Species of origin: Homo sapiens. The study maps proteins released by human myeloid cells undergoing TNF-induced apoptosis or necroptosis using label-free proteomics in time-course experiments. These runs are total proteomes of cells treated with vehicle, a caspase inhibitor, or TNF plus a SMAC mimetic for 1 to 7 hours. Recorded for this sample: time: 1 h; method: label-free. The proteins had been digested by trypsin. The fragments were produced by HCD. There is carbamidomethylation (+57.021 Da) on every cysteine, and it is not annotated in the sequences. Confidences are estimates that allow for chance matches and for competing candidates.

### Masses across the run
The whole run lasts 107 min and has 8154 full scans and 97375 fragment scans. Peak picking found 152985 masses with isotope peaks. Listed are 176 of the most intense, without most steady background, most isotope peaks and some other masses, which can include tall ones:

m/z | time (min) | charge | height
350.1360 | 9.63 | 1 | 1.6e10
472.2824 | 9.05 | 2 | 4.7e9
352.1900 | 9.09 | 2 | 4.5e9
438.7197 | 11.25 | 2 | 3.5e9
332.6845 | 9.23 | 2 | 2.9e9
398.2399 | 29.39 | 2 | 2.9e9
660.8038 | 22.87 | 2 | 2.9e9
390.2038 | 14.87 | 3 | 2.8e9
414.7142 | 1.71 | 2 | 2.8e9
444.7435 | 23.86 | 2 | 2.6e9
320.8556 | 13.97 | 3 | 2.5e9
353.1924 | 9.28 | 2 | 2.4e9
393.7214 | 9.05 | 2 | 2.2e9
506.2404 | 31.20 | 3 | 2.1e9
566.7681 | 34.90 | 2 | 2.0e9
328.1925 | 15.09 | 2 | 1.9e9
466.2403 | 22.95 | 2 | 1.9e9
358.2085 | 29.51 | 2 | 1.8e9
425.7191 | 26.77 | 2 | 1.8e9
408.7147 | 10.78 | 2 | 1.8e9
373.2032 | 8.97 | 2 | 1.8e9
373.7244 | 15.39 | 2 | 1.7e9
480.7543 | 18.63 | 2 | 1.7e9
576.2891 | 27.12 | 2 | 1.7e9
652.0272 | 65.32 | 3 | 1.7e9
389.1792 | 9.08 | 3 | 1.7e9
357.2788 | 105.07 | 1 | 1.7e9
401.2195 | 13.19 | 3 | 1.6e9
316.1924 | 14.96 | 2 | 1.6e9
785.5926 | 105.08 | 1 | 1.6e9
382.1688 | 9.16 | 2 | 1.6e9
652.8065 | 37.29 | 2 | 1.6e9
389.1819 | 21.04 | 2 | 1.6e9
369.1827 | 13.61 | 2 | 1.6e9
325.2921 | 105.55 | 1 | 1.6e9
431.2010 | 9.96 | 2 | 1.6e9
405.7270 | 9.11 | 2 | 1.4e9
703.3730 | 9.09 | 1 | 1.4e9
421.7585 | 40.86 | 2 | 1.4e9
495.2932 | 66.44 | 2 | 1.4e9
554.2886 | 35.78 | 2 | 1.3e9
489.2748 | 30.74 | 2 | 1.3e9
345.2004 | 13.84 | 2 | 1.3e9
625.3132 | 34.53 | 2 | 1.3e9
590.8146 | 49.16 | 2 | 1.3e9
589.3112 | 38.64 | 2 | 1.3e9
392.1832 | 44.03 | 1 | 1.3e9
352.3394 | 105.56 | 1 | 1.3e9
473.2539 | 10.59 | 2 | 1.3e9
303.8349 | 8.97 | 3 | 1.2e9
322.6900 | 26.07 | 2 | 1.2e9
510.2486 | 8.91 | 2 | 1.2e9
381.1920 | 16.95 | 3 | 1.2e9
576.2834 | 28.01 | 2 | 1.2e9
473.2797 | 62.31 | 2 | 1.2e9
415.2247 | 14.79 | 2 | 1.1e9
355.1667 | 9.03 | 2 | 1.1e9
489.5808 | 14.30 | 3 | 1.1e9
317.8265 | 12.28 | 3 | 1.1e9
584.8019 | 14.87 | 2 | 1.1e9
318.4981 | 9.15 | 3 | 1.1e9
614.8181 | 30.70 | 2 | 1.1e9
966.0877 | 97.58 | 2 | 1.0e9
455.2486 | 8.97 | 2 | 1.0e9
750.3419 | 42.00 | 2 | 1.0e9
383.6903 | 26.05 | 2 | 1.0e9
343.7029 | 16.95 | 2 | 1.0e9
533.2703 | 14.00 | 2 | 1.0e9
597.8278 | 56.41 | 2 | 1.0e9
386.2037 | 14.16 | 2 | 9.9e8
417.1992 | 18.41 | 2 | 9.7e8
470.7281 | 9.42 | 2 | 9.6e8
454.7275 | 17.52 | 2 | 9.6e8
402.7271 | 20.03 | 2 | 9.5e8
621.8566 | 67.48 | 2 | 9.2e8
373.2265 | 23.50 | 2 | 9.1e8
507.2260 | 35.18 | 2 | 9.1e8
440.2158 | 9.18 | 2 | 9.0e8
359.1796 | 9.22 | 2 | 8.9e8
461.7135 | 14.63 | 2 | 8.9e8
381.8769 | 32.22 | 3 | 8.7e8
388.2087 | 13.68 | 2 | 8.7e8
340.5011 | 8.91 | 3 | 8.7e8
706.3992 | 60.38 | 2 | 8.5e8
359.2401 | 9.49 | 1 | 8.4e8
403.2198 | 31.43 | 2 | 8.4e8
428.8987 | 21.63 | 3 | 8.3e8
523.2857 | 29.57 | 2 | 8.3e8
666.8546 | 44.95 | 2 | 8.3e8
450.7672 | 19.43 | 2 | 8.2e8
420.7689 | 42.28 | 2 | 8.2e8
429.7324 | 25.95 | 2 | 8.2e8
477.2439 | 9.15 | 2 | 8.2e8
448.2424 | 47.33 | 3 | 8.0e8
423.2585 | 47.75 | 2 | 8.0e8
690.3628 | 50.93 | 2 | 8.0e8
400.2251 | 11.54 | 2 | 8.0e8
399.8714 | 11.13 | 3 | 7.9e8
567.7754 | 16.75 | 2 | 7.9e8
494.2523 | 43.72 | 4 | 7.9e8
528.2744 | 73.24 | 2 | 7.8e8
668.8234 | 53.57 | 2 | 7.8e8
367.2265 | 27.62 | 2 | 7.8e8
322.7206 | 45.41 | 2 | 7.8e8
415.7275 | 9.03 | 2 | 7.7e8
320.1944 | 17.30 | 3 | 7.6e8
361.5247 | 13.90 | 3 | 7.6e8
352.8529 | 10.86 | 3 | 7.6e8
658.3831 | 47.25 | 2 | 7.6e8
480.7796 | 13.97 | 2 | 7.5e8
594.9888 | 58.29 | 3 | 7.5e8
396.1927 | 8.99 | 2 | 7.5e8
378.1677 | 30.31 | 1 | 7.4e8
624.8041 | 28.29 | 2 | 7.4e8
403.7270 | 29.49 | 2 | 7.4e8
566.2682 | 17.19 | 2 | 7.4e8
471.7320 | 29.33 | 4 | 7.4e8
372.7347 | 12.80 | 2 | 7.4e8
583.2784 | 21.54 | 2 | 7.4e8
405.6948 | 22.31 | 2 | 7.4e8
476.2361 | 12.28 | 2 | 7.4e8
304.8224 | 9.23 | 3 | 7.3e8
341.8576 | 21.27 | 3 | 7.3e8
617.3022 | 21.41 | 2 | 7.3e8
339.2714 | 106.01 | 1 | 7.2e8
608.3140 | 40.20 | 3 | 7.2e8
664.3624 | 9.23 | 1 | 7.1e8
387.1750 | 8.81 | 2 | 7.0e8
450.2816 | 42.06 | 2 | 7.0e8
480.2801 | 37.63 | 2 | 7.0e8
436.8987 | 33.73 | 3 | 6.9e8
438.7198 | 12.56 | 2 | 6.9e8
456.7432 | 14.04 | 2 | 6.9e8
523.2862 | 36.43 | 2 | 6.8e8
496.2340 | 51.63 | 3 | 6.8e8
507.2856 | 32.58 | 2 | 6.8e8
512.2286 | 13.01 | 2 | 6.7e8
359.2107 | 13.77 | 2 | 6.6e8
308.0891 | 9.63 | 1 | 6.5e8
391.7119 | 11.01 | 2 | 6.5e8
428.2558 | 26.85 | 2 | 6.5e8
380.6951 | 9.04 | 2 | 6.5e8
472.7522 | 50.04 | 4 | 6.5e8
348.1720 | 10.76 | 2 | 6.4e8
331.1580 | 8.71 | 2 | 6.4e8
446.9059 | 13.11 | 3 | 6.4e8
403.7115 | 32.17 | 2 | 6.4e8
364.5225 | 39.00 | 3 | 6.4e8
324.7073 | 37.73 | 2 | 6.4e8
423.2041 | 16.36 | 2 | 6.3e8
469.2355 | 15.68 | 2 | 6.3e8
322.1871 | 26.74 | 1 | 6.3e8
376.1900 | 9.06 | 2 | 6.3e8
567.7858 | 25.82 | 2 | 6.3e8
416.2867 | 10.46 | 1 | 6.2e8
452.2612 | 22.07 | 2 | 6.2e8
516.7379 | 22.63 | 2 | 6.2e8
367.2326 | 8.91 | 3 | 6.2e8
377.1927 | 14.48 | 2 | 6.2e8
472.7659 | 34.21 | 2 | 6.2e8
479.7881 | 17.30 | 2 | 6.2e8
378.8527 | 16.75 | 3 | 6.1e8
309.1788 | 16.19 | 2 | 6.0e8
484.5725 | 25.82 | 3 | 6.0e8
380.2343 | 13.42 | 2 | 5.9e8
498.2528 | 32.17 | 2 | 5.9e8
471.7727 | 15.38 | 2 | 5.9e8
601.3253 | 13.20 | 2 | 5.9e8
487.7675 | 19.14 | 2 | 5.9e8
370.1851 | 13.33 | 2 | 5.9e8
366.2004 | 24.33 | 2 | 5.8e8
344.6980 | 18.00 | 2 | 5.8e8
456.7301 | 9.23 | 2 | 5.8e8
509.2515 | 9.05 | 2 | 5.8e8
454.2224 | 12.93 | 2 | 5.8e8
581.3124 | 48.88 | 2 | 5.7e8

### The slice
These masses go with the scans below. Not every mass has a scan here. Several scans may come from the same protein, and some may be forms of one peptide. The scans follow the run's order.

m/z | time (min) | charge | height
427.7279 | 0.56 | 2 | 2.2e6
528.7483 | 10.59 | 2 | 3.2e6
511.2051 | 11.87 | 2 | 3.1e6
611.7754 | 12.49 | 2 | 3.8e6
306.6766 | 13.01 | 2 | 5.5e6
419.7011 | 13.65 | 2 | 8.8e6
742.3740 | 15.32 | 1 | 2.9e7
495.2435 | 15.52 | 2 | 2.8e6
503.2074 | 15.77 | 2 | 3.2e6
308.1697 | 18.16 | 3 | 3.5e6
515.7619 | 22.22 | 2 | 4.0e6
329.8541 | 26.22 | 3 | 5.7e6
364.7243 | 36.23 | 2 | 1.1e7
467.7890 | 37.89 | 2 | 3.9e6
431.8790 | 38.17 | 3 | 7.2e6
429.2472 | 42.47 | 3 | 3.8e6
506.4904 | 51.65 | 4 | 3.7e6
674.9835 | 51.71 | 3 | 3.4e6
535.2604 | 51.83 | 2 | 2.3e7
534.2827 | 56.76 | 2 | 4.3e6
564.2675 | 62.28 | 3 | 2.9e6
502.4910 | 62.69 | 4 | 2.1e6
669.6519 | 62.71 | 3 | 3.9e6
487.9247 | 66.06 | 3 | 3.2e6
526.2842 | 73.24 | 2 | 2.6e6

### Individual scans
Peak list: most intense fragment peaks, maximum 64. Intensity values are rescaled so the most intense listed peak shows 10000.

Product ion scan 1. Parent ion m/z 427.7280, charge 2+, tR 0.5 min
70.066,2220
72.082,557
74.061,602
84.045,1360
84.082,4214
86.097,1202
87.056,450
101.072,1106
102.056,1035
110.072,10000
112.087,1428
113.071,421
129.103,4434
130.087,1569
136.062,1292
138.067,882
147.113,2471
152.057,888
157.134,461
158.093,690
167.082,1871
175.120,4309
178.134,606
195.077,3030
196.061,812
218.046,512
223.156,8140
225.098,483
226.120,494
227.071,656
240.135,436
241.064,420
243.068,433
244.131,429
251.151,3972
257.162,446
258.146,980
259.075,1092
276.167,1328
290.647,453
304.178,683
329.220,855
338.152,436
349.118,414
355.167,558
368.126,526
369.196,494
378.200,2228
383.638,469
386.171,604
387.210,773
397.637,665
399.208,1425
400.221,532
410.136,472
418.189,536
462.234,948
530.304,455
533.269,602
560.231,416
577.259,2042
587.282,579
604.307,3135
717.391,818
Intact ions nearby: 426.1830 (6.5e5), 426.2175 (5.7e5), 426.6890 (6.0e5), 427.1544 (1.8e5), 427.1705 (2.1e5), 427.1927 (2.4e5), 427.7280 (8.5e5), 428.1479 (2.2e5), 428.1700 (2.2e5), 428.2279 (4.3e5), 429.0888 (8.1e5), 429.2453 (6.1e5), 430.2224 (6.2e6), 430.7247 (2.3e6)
ID: HIASGNQK (high, 99%)
Protein: Ankyrin repeat domain-containing protein 27 (ANKRD27, Q96NW4)
Ions assigned:
* 110.072 = imm. H
* 223.156 = a2
* 129.103 = y1-18
* 84.082 = imm. K-17
* 251.151 = b2
* 604.307 = y6
* 147.113 = y1
* 130.087 = y1-17
* 84.045 = imm. Q-17
* 86.097 = imm. L/I
* 101.072 = imm. Q
* 258.146 = y2-17
* 717.391 = y7
* 304.178 = b3-18
* 533.269 = y5
* 587.282 = y6-17
* 290.647 = b6(2+)
* 87.056 = imm. N
* 257.162 = y2-18

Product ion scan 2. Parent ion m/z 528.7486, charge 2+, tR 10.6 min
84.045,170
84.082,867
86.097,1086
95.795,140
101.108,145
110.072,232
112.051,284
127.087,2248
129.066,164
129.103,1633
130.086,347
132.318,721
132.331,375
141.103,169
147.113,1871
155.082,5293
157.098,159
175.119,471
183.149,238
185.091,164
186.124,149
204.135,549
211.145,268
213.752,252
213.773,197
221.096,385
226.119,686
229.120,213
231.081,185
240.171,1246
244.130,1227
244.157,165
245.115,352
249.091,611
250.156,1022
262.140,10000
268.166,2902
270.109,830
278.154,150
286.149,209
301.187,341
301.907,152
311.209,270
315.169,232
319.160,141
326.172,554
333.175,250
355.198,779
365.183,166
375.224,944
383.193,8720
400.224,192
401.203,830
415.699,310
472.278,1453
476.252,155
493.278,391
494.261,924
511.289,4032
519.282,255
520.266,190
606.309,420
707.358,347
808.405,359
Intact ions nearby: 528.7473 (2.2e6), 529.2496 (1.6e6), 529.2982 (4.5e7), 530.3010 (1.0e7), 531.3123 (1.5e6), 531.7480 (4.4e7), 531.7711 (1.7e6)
ID: M[Oxidation]TTTSSVEGK (fairly high, 90%)
Protein: Dihydrofolate reductase (DHFR, P00374) (or a close relative)
Ions assigned:
* 147.113 = y1
* 129.103 = y1-18
* 84.082 = imm. K-17
* 249.091 = b2
* 204.135 = y2
* 606.309 = y6
* 221.096 = a2
* 808.405 = y8
* 130.086 = y1-17
* 707.358 = y7
* 519.282 = y5
* 333.175 = y3
* 315.169 = y3-18
* 231.081 = b2-18
* 84.045 = imm. E-18
* 185.091 = b2-64
* 186.124 = y2-18
* 101.108 = imm. K

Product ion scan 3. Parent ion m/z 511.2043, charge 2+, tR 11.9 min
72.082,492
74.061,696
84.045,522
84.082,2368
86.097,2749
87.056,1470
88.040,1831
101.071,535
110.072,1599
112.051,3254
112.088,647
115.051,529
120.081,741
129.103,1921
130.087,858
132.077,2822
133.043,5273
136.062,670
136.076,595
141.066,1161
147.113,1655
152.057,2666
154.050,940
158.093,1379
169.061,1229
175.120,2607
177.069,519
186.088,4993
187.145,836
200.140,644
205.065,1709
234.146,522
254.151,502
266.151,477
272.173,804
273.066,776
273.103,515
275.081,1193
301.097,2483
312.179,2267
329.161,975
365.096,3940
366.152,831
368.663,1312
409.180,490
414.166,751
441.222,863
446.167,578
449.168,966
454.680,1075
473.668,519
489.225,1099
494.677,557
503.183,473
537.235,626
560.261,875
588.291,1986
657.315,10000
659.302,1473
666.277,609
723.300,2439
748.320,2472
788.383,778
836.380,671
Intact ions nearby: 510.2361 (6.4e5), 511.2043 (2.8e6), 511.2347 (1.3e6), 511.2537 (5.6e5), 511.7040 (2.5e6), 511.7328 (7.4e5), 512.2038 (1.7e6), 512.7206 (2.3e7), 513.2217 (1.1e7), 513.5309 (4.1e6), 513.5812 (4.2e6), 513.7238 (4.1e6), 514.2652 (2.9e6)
ID: M[Oxidation]GCPAGCPR (high, 99%)
Protein: Tyrosine-protein kinase SYK (SYK, P43405)
Ions assigned:
* 657.315 = y6
* 133.043 = imm. C(cam)
* 365.096 = b3
* 175.120 = y1
* 301.097 = b3-64
* 205.065 = b2
* 158.093 = y1-17
* 141.066 = b2-64
* 489.225 = y4
* 329.161 = y6(2+)
* 560.261 = y5
* 272.173 = y2
* 112.088 = imm. R-17
* 177.069 = a2
* 409.180 = y7(2+)
Probable second peptide in the scan: ANLGENM[Oxidation]EK (2+, m/z 511.23): y1 147.113, b2 186.088, y4 537.235, y5 666.277, y6 723.300, y7 836.380

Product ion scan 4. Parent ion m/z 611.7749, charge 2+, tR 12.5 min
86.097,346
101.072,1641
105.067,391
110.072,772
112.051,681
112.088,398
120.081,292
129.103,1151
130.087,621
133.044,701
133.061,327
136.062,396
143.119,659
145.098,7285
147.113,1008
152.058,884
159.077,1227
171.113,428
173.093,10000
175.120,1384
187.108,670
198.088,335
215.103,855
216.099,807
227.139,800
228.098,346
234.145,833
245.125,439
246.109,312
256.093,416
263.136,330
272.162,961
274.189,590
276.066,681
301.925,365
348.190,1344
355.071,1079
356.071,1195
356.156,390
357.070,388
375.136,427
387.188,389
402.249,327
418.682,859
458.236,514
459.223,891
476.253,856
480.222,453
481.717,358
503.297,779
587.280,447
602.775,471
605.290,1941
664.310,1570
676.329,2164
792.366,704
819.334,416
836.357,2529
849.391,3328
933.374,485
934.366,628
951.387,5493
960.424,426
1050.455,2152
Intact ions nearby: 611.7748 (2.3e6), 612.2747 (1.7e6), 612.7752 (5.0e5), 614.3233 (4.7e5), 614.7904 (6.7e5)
ID: TAVDCAEQNSK (high, 99%)
Protein: Ankyrin repeat domain-containing protein 27 (ANKRD27, Q96NW4)
Ions assigned:
* 173.093 = b2
* 145.098 = a2
* 951.387 = y8
* 836.357 = y7
* 676.329 = y6
* 1050.455 = y9
* 605.290 = y5
* 101.072 = imm. Q
* 348.190 = y3
* 129.103 = y1-18
* 147.113 = y1
* 272.162 = b3
* 459.223 = y4-17
* 418.682 = y7(2+)
* 476.253 = y4
* 215.103 = VD internal
* 234.145 = y2
* 133.044 = imm. C(cam)
* 276.066 = DC internal
* 187.108 = VD-28 internal
* 143.119 = AV-28 internal
* 934.366 = y8-17
* 130.087 = y1-17
* 458.236 = y4-18
* 933.374 = y8-18
* 602.775 = precursor-18(2+)
* 587.280 = y5-18
* 171.113 = AV internal
* 375.136 = VDC internal
* 819.334 = y7-17
* 387.188 = b4

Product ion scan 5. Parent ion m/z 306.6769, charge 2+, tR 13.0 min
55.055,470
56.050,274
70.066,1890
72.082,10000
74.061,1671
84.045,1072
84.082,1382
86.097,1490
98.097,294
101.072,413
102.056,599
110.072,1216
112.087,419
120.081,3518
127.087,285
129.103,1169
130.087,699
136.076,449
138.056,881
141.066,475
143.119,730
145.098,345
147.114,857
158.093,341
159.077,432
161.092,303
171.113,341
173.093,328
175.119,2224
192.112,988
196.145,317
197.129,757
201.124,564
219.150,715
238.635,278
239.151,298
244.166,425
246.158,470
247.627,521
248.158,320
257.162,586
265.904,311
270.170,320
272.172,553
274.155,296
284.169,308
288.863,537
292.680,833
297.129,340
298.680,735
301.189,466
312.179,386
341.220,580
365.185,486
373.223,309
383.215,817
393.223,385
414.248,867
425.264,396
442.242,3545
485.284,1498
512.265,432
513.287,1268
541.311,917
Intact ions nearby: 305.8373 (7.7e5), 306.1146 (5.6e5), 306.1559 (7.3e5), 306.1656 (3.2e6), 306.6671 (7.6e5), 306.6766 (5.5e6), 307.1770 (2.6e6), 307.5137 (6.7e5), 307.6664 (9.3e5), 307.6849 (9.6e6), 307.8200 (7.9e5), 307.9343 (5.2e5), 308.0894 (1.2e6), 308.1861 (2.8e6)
ID: no peptide assigned

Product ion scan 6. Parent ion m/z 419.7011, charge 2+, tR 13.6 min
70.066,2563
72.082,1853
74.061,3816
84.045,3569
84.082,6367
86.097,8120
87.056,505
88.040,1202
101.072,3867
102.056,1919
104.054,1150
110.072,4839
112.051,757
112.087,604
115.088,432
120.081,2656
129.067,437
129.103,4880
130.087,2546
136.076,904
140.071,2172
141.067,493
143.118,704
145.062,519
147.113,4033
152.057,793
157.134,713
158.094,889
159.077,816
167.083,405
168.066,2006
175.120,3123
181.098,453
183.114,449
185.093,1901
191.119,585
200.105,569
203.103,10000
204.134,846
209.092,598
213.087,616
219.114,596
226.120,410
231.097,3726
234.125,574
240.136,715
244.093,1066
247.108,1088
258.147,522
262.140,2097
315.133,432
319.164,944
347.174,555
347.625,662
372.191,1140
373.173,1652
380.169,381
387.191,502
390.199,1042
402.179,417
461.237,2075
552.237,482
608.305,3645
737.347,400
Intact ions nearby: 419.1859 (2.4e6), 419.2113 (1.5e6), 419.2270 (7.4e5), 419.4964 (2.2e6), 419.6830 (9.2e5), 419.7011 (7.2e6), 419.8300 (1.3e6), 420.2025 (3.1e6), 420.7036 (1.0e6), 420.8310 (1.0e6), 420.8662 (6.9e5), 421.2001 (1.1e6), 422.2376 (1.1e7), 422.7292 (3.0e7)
ID: TEFAQDK (high, 99%)
Protein: tRNA (adenine(58)-N(1))-methyltransferase non-catalytic subunit TRM6 (TRMT6, Q9UJA5)
Ions assigned:
* 203.103 = a2
* 84.082 = imm. K-17
* 129.103 = y1-18
* 147.113 = y1
* 101.072 = imm. Q
* 74.061 = a1
* 231.097 = b2
* 608.305 = y5
* 84.045 = imm. E-18
* 120.081 = imm. F
* 130.087 = y1-17
* 262.140 = y2
* 461.237 = y4
* 102.056 = imm. E
* 373.173 = y3-17
* 88.040 = imm. D
* 372.191 = y3-18
* 390.199 = y3
* 213.087 = b2-18
* 347.174 = FAQ internal
* 315.133 = AQD internal
* 737.347 = y6

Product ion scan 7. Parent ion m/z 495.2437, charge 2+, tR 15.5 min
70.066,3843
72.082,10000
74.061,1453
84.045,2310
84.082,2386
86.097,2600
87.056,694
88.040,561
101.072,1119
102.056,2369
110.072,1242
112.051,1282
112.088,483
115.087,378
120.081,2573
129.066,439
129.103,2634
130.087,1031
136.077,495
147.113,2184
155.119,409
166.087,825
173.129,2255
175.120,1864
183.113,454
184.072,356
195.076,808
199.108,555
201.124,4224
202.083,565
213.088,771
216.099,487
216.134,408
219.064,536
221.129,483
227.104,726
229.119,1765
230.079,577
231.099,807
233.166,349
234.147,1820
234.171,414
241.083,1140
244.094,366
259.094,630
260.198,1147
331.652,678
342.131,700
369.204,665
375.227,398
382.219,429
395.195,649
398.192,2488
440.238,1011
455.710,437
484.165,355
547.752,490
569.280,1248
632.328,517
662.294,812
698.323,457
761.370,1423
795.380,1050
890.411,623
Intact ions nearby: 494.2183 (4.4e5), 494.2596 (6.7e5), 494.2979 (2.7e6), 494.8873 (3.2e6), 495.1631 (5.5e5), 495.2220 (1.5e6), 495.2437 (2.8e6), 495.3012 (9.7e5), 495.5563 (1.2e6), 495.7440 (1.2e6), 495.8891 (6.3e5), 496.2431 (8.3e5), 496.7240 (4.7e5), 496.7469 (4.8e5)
ID: VEEEQDLK (high, 99%)
Protein: Formin-binding protein 4 (FNBP4, Q8N3X1)
Ions assigned:
* 72.082 = imm. V
* 201.124 = a2
* 129.103 = y1-18
* 86.097 = imm. L/I
* 84.082 = imm. K-17
* 102.056 = imm. E
* 84.045 = imm. E-18
* 147.113 = y1
* 229.119 = b2
* 761.370 = y6
* 260.198 = y2
* 101.072 = imm. Q
* 130.087 = y1-17
* 890.411 = y7
* 88.040 = imm. D
* 632.328 = y5
* 375.227 = y3

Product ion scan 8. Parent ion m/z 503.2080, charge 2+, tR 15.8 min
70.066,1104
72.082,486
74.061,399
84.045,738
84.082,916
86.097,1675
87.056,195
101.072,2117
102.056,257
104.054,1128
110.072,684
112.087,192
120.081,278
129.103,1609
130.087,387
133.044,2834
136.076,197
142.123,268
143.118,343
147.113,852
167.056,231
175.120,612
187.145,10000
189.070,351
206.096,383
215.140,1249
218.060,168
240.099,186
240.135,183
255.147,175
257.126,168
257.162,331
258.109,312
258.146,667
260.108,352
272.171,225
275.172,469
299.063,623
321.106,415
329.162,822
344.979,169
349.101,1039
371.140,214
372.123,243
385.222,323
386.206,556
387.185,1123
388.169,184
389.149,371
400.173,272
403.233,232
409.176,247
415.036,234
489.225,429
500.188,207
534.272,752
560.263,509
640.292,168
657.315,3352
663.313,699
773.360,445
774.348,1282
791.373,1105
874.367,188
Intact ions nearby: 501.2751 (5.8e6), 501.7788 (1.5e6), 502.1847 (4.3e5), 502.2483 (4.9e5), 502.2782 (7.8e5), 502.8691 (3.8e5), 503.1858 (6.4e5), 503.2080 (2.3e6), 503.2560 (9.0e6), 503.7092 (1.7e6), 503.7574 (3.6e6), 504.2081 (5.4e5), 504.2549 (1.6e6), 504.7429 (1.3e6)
Relative to scan 3, this peptide measures about 15.99 Da lighter. Recurring here: scan 3's y1, y2, y4, y5, y6, y6(2+) and y7(2+). Shifted by that mass: that scan's b2 to 189.070, b3 to 349.101.
ID: MGCPAGCPR (high, 99%)
Protein: Tyrosine-protein kinase SYK (SYK, P43405)
Ions assigned:
* 657.315 = y6
* 133.044 = imm. C(cam)
* 104.054 = imm. M
* 70.066 = imm. P
* 349.101 = b3
* 329.162 = y6(2+)
* 175.120 = y1
* 560.263 = y5
* 489.225 = y4
* 321.106 = a3
* 189.070 = b2
* 409.176 = y7(2+)
* 272.171 = y2
* 112.087 = imm. R-17
* 874.367 = y8
* 255.147 = y2-17
* 640.292 = y6-17
Probable second peptide in the scan: TIQEMQQK (2+, m/z 503.26): y1 147.113, b2 215.140, y2 275.172, y3 403.233, y4 534.272, y5 663.313, y6 791.373

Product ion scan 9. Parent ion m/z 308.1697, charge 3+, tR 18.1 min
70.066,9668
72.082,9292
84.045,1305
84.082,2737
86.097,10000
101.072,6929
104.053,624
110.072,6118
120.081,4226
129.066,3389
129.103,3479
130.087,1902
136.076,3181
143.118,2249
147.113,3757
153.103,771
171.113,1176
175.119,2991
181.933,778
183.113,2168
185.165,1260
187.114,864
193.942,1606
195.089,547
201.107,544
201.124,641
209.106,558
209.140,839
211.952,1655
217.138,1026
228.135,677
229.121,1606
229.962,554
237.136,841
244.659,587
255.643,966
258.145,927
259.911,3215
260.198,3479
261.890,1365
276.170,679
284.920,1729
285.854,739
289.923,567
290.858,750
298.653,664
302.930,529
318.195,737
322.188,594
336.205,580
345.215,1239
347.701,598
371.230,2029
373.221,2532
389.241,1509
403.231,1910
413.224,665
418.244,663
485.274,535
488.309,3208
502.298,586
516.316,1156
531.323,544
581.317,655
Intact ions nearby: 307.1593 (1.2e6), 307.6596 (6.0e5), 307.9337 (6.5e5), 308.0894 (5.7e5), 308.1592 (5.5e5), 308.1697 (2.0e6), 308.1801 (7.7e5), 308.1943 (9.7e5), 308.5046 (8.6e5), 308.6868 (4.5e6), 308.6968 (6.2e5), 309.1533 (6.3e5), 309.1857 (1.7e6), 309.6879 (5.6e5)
ID: IDYDRIK (low, 55%); else none of these (low, 45%)
Ions assigned:
* 86.097 = imm. L/I
* 147.113 = y1
* 129.103 = y1-18
* 260.198 = y2
* 136.076 = imm. Y
* 84.082 = imm. K-17
* 130.087 = y1-17
* 229.121 = b2
* 201.124 = a2
* 347.701 = y5(2+)
* 531.323 = y4

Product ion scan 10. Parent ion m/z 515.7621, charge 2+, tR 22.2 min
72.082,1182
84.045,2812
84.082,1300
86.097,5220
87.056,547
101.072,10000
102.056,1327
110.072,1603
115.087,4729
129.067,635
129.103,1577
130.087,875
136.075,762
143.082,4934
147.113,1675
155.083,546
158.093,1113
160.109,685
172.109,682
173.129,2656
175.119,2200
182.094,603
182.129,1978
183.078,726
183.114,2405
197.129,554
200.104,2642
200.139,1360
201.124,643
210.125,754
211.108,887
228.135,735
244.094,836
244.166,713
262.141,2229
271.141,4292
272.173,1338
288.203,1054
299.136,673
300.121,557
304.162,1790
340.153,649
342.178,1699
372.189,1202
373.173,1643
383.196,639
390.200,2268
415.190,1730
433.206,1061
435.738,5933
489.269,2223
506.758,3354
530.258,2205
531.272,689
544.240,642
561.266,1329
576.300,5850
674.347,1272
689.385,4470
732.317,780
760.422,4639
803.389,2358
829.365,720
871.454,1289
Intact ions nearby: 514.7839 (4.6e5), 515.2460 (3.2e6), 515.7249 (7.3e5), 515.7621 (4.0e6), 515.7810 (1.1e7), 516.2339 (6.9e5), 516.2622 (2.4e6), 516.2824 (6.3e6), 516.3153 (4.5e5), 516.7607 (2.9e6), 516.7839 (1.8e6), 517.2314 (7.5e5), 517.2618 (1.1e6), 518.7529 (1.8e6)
ID: QVELQEER (high, 99%)
Protein: Kinesin-like protein KIFC1 (KIFC1, Q9BW19)
Ions assigned:
* 101.072 = a1
* 86.097 = imm. L/I
* 506.758 = precursor-18(2+)
* 84.045 = imm. E-18
* 803.389 = y6
* 175.119 = y1
* 304.162 = y2
* 415.190 = y3-18
* 200.139 = a2
* 561.266 = y4
* 102.056 = imm. E
* 674.347 = y5
* 72.082 = imm. V
* 158.093 = y1-17
* 433.206 = y3
* 211.108 = b2-17
* 210.125 = b2-18
* 228.135 = b2
* 340.153 = b3-17
* 544.240 = y4-17
Probable second peptide in the scan: AAQALSVQDK (2+, m/z 515.78): b2 143.082, y1 147.113, y2 262.141, b3 271.141, b4 342.178, y3 390.200, y4 489.269, y5 576.300, y6 689.385, y7 760.422

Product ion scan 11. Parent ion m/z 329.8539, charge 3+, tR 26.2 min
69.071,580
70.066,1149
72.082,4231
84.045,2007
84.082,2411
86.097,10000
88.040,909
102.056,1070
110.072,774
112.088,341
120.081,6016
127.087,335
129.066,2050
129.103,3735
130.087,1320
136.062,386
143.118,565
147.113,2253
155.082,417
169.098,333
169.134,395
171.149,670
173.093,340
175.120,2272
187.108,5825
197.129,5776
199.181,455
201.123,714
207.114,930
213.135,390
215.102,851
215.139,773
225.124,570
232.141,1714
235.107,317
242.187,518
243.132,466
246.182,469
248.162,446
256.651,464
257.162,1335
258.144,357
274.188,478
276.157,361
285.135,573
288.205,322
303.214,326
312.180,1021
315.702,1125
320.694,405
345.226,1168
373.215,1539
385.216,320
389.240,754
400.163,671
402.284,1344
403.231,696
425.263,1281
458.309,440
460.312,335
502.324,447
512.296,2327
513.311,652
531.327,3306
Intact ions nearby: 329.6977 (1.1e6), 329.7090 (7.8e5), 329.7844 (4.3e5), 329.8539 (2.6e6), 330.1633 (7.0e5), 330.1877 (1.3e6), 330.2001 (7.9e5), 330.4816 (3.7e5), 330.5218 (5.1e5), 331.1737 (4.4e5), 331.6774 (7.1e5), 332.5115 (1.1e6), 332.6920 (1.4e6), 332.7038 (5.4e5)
ID: EIDVEVRK (high, 99%)
Protein: Pyruvate dehydrogenase E1 component subunit alpha, somatic form, mitochondrial (PDHA1, P08559)
Ions assigned:
* 86.097 = imm. L/I
* 72.082 = imm. V
* 129.103 = y1-18
* 531.327 = y4
* 84.082 = imm. K-17
* 147.113 = y1
* 84.045 = imm. E-18
* 373.215 = y6(2+)
* 402.284 = y3
* 257.162 = y4-18(2+)
* 130.087 = y1-17
* 315.702 = y5(2+)
* 102.056 = a1
* 88.040 = imm. D
* 215.139 = a2
* 513.311 = y4-18
* 225.124 = b2-18
* 243.132 = b2
* 112.088 = imm. R-17
* 303.214 = y2

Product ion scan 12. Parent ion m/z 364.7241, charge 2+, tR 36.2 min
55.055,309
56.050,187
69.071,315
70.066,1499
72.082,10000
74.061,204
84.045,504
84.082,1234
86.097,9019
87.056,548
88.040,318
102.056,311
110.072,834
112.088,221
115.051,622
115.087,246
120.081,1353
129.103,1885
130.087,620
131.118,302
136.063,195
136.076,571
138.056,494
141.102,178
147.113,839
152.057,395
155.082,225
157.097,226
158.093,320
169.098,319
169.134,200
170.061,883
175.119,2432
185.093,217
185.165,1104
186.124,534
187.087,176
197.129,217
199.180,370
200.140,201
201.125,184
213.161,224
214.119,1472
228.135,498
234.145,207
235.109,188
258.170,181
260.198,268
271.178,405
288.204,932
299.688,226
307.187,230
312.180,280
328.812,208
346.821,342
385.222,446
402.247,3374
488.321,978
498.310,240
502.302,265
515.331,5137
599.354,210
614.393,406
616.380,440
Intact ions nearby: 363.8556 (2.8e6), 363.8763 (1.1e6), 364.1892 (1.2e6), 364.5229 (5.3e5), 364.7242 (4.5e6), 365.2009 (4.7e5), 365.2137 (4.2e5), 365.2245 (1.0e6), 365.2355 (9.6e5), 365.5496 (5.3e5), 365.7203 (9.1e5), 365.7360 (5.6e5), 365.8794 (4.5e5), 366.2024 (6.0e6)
ID: GGVINLR (fairly high, 95%)
Protein: tRNA (adenine(58)-N(1))-methyltransferase non-catalytic subunit TRM6 (TRMT6, Q9UJA5)
Ions assigned:
* 72.082 = imm. V
* 86.097 = imm. L/I
* 515.331 = y4
* 402.247 = y3
* 175.119 = y1
* 129.103 = GV-28 internal
* 214.119 = b3
* 185.165 = VI-28 internal
* 288.204 = y2
* 115.051 = b2
* 87.056 = a2
* 186.124 = a3
* 228.135 = IN internal
* 385.222 = y3-17
* 271.178 = y2-17
* 158.093 = y1-17
* 498.310 = y4-17
* 157.097 = GV internal
* 213.161 = VI internal
* 112.088 = imm. R-17
* 200.140 = IN-28 internal
* 258.170 = y4(2+)

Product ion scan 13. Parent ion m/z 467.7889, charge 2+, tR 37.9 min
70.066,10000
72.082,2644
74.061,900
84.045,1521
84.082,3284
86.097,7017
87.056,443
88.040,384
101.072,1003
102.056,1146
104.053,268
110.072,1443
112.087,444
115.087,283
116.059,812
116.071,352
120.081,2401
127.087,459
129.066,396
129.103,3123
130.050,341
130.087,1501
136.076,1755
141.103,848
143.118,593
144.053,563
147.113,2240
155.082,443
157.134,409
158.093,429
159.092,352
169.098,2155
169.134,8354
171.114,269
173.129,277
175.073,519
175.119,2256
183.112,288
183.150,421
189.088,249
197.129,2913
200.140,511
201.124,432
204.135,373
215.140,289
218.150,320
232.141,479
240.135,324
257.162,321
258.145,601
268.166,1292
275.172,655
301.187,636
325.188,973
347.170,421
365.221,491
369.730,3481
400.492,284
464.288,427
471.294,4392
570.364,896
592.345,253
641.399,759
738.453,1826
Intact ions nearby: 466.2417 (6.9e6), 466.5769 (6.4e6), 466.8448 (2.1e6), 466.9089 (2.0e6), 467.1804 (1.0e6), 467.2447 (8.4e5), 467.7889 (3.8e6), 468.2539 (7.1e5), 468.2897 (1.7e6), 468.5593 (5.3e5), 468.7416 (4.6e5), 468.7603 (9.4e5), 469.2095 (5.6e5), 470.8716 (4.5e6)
ID: PVPAVPVQK (high, 99%)
Protein: Kinesin-like protein KIFC1 (KIFC1, Q9BW19)
Ions assigned:
* 70.066 = imm. P
* 169.134 = a2
* 471.294 = y4
* 369.730 = y7(2+)
* 84.082 = imm. K-17
* 129.103 = y1-18
* 197.129 = b2
* 72.082 = imm. V
* 147.113 = y1
* 169.098 = PA internal
* 738.453 = y7
* 84.045 = imm. Q-17
* 130.087 = y1-17
* 268.166 = VPA internal
* 101.072 = imm. Q
* 325.188 = PVQ internal
* 570.364 = y5
* 141.103 = PA-28 internal
* 641.399 = y6
* 275.172 = y2
* 258.145 = y2-17
* 143.118 = AV-28 internal
* 365.221 = b4
* 464.288 = b5
* 257.162 = y2-18
* 171.114 = AV internal
* 592.345 = PAVPVQ internal

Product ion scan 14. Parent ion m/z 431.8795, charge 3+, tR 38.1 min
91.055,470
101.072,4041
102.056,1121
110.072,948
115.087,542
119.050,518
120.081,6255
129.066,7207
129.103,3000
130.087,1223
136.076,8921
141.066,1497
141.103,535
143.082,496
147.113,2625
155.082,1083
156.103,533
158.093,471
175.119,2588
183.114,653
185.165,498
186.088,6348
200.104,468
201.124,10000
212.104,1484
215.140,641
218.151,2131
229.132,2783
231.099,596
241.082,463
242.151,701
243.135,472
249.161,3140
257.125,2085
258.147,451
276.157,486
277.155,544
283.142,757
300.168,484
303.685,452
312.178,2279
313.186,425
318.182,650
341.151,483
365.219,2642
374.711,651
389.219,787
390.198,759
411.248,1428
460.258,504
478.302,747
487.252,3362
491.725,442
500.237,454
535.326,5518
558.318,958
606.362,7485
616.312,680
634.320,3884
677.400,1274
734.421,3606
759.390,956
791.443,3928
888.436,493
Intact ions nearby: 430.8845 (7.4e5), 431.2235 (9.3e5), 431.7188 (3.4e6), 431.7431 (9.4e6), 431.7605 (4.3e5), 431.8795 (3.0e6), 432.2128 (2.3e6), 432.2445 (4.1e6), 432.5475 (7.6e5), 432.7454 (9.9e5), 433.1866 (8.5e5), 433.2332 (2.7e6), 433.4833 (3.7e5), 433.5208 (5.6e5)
ID: YLEESNFVHR (high, 99%)
Protein: Tyrosine-protein kinase SYK (SYK, P43405)
Ions assigned:
* 136.076 = imm. Y
* 120.081 = imm. F
* 249.161 = a2
* 175.119 = y1
* 312.178 = y2
* 411.248 = y3
* 102.056 = imm. E
* 558.318 = y4
* 759.390 = y6
* 110.072 = imm. H
* 277.155 = b2
* 888.436 = y7
* 158.093 = y1-17
* 500.237 = y8-18(2+)
Probable second peptide in the scan: AGGAAGLFAK (2+, m/z 431.74): b2 129.066, y1 147.113, b3 186.088, y2 218.151, b4 257.125, y3 365.219, y4 478.302, y5 535.326, y6 606.362, y7 677.400, y8 734.421, y9 791.443

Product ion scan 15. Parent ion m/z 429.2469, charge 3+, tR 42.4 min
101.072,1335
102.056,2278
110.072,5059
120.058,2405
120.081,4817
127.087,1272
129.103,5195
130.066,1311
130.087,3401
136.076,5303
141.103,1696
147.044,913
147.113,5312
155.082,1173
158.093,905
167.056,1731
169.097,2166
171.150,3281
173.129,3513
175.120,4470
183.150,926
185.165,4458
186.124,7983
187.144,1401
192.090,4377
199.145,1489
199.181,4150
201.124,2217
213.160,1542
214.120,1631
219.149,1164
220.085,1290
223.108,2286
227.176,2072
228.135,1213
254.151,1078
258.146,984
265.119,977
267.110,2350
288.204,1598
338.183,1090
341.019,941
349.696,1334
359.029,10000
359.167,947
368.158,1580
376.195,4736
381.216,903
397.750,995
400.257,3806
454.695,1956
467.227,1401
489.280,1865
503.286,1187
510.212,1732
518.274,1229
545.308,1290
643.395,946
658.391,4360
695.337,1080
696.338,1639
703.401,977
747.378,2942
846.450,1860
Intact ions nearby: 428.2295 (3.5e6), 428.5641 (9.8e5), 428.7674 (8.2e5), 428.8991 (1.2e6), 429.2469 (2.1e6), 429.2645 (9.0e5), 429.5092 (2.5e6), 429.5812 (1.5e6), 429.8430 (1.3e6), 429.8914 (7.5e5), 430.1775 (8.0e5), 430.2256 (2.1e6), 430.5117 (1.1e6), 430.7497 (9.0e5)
ID: NVLLVTQHYAK (high, 99%)
Protein: Tyrosine-protein kinase SYK (SYK, P43405)
Ions assigned:
* 186.124 = a2
* 147.113 = y1
* 136.076 = imm. Y
* 129.103 = y1-18
* 110.072 = imm. H
* 130.087 = y1-17
* 747.378 = y6
* 201.124 = y2-17
* 846.450 = y7
* 214.120 = b2
* 101.072 = imm. Q
* 518.274 = y4
* 381.216 = y3

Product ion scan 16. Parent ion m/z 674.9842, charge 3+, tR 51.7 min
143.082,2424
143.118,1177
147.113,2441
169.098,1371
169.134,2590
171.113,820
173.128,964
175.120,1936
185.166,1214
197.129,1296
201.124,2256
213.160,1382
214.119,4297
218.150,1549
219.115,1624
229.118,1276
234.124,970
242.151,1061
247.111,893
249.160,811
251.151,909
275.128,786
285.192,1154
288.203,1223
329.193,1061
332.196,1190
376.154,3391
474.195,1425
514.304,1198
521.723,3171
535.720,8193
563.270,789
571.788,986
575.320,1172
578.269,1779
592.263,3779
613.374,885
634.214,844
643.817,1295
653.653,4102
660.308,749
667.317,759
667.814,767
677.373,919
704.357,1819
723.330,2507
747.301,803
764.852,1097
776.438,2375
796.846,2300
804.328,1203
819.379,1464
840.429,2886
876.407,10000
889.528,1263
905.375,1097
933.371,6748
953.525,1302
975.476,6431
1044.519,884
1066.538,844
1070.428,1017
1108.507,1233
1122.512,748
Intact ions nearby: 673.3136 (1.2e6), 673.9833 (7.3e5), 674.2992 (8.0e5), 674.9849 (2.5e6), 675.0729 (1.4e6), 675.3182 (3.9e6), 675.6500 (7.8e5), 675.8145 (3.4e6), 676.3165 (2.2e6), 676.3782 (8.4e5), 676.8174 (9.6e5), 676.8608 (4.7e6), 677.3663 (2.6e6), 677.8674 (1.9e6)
ID: DRSDCLGEHLYVM[Oxidation]VNAK (high, 99%)
Protein: Methylosome subunit pICln (CLNS1A, P54105)
Ions assigned:
* 876.407 = y15(2+)
* 535.720 = b9(2+)
* 933.371 = b8
* 214.119 = VN internal
* 653.653 = precursor-64(3+)
* 592.263 = b10(2+)
* 840.429 = y7
* 723.330 = b12(2+)
* 147.113 = y1
* 796.846 = b13(2+)
* 201.124 = y2-17
* 219.115 = VM[Oxidation]-28 internal
* 218.150 = y2
* 474.195 = b4
* 953.525 = y8
* 804.328 = b7
* 332.196 = y3
* 143.118 = LG-28 internal
* 905.375 = a8
* 1070.428 = b9
* 677.373 = y6
* 251.151 = HL internal
* 247.111 = VM[Oxidation] internal
* 171.113 = LG internal
* 747.301 = b6
Probable second peptide in the scan: DLM[Oxidation]VGDEASELR (2+, m/z 675.81): y1 175.120, b2 229.118, y2 288.203, b3 376.154, y5 575.320, y6 704.357, y9 975.476, y10 1122.512

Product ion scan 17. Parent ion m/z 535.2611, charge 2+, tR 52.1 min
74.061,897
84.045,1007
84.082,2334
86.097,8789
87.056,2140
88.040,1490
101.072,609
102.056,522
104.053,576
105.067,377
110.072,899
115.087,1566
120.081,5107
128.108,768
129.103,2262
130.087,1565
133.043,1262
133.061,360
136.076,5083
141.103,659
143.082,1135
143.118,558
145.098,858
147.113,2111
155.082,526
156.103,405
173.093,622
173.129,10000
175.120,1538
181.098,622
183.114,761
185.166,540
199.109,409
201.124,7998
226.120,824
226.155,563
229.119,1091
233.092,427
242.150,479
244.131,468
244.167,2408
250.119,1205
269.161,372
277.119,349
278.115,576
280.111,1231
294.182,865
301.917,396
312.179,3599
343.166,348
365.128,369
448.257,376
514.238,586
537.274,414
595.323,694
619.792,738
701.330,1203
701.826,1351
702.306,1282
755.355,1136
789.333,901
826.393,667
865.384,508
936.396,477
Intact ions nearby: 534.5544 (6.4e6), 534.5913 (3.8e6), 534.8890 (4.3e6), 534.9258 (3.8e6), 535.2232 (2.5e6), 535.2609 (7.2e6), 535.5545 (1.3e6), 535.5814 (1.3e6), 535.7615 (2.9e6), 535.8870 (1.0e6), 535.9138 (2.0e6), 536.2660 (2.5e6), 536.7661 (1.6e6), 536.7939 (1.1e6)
ID: AATACFGFPK (high, 99%)
Protein: tRNA (adenine(58)-N(1))-methyltransferase non-catalytic subunit TRM6 (TRMT6, Q9UJA5)
Ions assigned:
* 120.081 = imm. F
* 244.167 = y2
* 84.082 = imm. K-17
* 129.103 = y1-18
* 147.113 = y1
* 115.087 = a2
* 130.087 = y1-17
* 133.043 = imm. C(cam)
* 755.355 = y6
* 143.082 = b2
* 74.061 = imm. T
* 226.120 = b3-18
* 595.323 = y5
* 826.393 = y7
* 226.155 = y2-18
* 244.131 = b3
* 448.257 = y4

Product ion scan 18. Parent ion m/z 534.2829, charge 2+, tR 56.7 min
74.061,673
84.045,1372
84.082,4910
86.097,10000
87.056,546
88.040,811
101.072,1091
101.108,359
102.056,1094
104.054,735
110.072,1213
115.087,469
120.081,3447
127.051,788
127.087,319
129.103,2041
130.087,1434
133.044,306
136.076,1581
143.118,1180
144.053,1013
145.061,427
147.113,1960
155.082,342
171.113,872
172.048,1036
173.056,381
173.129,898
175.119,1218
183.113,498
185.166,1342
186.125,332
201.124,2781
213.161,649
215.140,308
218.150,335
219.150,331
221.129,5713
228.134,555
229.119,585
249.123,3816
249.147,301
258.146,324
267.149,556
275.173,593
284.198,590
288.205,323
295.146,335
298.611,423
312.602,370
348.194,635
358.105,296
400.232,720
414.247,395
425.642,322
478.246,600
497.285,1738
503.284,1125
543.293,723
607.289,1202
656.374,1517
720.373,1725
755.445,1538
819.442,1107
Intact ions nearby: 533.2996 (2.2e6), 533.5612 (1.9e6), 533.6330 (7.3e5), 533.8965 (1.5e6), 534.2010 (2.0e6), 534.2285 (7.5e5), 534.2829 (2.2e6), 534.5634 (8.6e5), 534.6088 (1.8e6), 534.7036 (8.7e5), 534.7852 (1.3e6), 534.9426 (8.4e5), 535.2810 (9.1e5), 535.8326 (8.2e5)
ID: TFVLEVM[Oxidation]GR (high, 99%)
Protein: ATP-dependent 6-phosphofructokinase, liver type (PFKL, P17858) (or a close relative)
Ions assigned:
* 86.097 = imm. L/I
* 221.129 = a2
* 249.123 = b2
* 120.081 = imm. F
* 201.124 = EV-28 internal
* 720.373 = y6
* 755.445 = y7-64
* 656.374 = y6-64
* 84.045 = imm. E-18
* 185.166 = VL-28 internal
* 175.119 = y1
* 607.289 = y5
* 819.442 = y7
* 102.056 = imm. E
* 104.054 = imm. M
* 543.293 = y5-64
* 74.061 = a1
* 213.161 = VL internal
* 348.194 = b3
* 478.246 = y4
* 229.119 = EV internal
* 414.247 = y4-64
* 295.146 = y5-18(2+)

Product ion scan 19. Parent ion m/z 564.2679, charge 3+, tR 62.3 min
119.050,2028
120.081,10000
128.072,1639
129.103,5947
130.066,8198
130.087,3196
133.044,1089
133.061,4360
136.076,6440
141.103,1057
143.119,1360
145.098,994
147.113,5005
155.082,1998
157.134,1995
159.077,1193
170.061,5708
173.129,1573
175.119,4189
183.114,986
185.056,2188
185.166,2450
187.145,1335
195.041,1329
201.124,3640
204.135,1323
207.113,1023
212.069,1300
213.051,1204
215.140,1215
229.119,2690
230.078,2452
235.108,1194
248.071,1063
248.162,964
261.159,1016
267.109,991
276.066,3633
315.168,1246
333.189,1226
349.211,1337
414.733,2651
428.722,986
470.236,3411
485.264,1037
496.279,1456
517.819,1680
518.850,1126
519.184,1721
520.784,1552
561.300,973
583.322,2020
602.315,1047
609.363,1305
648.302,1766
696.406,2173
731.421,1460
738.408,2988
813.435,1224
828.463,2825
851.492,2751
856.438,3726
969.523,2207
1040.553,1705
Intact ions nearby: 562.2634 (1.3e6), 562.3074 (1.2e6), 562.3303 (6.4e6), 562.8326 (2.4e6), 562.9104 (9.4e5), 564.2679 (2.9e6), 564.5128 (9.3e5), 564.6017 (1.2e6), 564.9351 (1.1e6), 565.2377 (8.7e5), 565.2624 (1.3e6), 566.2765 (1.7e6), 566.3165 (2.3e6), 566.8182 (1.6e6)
ID: DNNGSYALCLLHEGK (high, 99%)
Protein: Tyrosine-protein kinase SYK (SYK, P43405)
Ions assigned:
* 136.076 = imm. Y
* 129.103 = y1-18
* 147.113 = y1
* 856.438 = y7
* 470.236 = y4
* 130.087 = y1-17
* 230.078 = b2
* 969.523 = y8
* 696.406 = y6
* 583.322 = y5
* 1040.553 = y9
* 520.784 = y9(2+)
* 204.135 = y2
* 212.069 = b2-18
* 315.168 = y3-18
* 213.051 = b2-17
* 133.044 = imm. C(cam)
* 602.315 = y10(2+)
* 485.264 = y8(2+)
* 428.722 = y7(2+)

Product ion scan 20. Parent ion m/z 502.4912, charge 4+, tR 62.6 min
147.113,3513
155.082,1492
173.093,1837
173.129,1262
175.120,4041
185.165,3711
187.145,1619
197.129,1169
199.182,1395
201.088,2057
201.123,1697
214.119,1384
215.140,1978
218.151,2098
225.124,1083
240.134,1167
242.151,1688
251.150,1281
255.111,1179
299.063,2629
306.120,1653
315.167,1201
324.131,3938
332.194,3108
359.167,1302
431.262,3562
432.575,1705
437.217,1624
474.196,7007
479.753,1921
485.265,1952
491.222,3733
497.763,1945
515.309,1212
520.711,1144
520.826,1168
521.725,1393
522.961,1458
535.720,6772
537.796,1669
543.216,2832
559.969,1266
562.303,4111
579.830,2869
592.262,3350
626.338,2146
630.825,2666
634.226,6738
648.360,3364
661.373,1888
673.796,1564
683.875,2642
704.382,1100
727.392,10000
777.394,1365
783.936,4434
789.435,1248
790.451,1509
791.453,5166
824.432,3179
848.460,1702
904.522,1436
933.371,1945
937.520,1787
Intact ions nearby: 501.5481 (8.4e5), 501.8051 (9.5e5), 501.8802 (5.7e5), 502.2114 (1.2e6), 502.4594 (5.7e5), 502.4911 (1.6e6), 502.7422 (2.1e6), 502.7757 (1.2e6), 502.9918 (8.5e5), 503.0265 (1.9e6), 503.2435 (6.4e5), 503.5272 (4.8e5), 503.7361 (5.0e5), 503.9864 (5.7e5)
Relative to scan 16, the neutral mass is about 16.00 Da lighter. Recurring here: that scan's b4, b8, b9(2+), b10(2+), y1, y2 and y3. Moved by the same mass: scan 16's y6 to 661.373, y7 to 824.432, y8 to 937.520.
ID: DRSDCLGEHLYVMVNAK (high, 99%)
Protein: Methylosome subunit pICln (CLNS1A, P54105)
Ions assigned:
* 474.196 = b4
* 535.720 = b9(2+)
* 634.226 = b5
* 562.303 = y5
* 324.131 = GEH internal
* 431.262 = y4
* 147.113 = y1
* 592.262 = b10(2+)
* 824.432 = y7
* 332.194 = y3
* 630.825 = y11(2+)
* 218.151 = y2
* 933.371 = b8
* 661.373 = y6
* 937.520 = y8
* 201.123 = y2-17
* 537.796 = y9(2+)
* 306.120 = GEH-18 internal
* 437.217 = LGEH internal
* 673.796 = b11(2+)
* 359.167 = b3
* 315.167 = y3-17
* 255.111 = b2-17

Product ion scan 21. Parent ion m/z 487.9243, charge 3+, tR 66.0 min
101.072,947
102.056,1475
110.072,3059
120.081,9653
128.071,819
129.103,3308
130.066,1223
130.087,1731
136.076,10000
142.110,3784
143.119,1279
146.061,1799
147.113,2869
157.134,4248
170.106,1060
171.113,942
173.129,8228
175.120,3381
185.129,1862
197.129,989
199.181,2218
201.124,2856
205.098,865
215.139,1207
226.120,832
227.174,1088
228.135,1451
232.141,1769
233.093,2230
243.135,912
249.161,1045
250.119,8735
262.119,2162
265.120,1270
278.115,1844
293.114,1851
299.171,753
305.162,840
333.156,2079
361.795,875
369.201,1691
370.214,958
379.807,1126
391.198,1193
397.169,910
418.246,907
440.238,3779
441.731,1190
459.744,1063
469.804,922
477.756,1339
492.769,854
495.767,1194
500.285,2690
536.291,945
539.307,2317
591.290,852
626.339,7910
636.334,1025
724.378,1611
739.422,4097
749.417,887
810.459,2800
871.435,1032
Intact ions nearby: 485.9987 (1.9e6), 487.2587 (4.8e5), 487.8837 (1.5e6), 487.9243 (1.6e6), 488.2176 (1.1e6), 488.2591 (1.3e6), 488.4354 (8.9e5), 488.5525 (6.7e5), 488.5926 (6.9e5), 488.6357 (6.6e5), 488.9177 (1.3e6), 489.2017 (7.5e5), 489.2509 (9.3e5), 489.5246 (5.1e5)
ID: NYLGGFALSVAHGR (high, 99%)
Protein: Tyrosine-protein kinase SYK (SYK, P43405)
Ions assigned:
* 136.076 = imm. Y
* 120.081 = imm. F
* 250.119 = a2
* 173.129 = LS-28 internal
* 626.339 = y6
* 157.134 = AL-28 internal
* 739.422 = y7
* 440.238 = y4
* 175.120 = y1
* 110.072 = imm. H
* 201.124 = LS internal
* 810.459 = y8
* 539.307 = y5
* 262.119 = GGF internal
* 333.156 = GGFA internal
* 185.129 = AL internal
* 278.115 = b2
* 232.141 = y2
* 369.201 = y3
* 228.135 = LGG internal
* 143.119 = LG-28 internal
* 391.198 = b3
* 370.214 = y7(2+)
* 536.291 = y11(2+)
* 171.113 = LG internal
* 205.098 = GF internal
* 305.162 = y6-17(2+)

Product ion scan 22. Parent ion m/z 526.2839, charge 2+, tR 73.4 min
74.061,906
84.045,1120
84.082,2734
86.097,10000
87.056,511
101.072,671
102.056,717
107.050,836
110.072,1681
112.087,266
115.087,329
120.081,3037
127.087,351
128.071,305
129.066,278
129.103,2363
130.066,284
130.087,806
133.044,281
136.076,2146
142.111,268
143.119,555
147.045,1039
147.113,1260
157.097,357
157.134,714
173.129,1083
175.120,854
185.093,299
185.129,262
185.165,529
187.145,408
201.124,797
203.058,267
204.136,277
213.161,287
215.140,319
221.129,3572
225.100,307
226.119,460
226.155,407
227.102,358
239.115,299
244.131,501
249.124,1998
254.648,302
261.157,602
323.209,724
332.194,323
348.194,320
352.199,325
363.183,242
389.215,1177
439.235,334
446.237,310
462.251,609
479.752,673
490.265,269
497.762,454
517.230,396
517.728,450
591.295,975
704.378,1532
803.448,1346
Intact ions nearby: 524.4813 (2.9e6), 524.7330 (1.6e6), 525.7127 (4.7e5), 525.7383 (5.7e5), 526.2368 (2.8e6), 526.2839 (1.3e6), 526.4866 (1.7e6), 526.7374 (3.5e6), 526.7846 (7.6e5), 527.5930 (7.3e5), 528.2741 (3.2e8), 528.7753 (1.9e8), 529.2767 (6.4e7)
Against scan 18, the neutral mass is about 16.00 Da lighter. Recurring here: scan 18's b2, b3 and y1. Shifted by that mass: scan 18's y4 to 462.251, y5 to 591.295, y6 to 704.378, y7 to 803.448.
ID: TFVLEVMGR (high, 99%)
Protein: ATP-dependent 6-phosphofructokinase, liver type (PFKL, P17858) (or a close relative)
Ions assigned:
* 86.097 = imm. L/I
* 221.129 = a2
* 120.081 = imm. F
* 249.124 = b2
* 704.378 = y6
* 803.448 = y7
* 84.045 = imm. E-18
* 591.295 = y5
* 74.061 = a1
* 175.120 = y1
* 102.056 = imm. E
* 462.251 = y4
* 185.165 = VL-28 internal
* 348.194 = b3
* 213.161 = VL internal
* 112.087 = imm. R-17
* 363.183 = y3

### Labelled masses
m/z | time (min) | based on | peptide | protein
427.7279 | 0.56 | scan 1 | HIASGNQK | ANKRD27
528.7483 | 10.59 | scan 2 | M[Oxidation]TTTSSVEGK | DHFR (or a close relative)
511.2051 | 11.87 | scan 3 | M[Oxidation]GCPAGCPR | SYK
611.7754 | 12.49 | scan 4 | TAVDCAEQNSK | ANKRD27
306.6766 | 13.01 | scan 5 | no label | -
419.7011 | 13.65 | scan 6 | TEFAQDK | TRMT6
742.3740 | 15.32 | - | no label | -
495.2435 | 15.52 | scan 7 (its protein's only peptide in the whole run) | VEEEQDLK | FNBP4 (rests on one peptide)
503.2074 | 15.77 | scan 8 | MGCPAGCPR | SYK
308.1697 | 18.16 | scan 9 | IDYDRIK (uncertain) | -
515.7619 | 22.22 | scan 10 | QVELQEER | KIFC1
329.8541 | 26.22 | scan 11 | EIDVEVRK | PDHA1
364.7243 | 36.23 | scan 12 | GGVINLR | TRMT6
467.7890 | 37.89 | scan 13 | PVPAVPVQK | KIFC1
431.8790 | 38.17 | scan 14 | YLEESNFVHR | SYK
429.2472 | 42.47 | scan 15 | NVLLVTQHYAK | SYK
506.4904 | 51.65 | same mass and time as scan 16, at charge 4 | DRSDCLGEHLYVM[Oxidation]VNAK | CLNS1A
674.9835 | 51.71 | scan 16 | DRSDCLGEHLYVM[Oxidation]VNAK | CLNS1A
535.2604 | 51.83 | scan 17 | AATACFGFPK | TRMT6
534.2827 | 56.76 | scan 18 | TFVLEVM[Oxidation]GR | PFKL (or a close relative)
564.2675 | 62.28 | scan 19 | DNNGSYALCLLHEGK | SYK
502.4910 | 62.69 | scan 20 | DRSDCLGEHLYVMVNAK | CLNS1A
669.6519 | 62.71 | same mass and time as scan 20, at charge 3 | DRSDCLGEHLYVMVNAK | CLNS1A
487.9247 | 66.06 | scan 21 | NYLGGFALSVAHGR | SYK
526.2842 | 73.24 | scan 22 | TFVLEVMGR | PFKL (or a close relative)

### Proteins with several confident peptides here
- Scans 1 and 4: 2 peptides of Ankyrin repeat domain-containing protein 27 (ANKRD27, Q96NW4). These scans cover residues 404-411 and 878-888 of its 1050 residues.
- Scans 3, 8, 14, 15, 19 and 21: 5 peptides of Tyrosine-protein kinase SYK (SYK, P43405). These scans cover residues 46-59, 198-212, 484-493, 499-509 and 591-599 of its 635 residues.
- Scans 6, 12 and 17: 3 peptides of tRNA (adenine(58)-N(1))-methyltransferase non-catalytic subunit TRM6 (TRMT6, Q9UJA5). These scans cover residues 139-145, 239-248 and 418-424 of its 497 residues.
- Scans 10 and 13: 2 peptides of Kinesin-like protein KIFC1 (KIFC1, Q9BW19). These scans cover residues 108-116 and 234-241 of its 673 residues.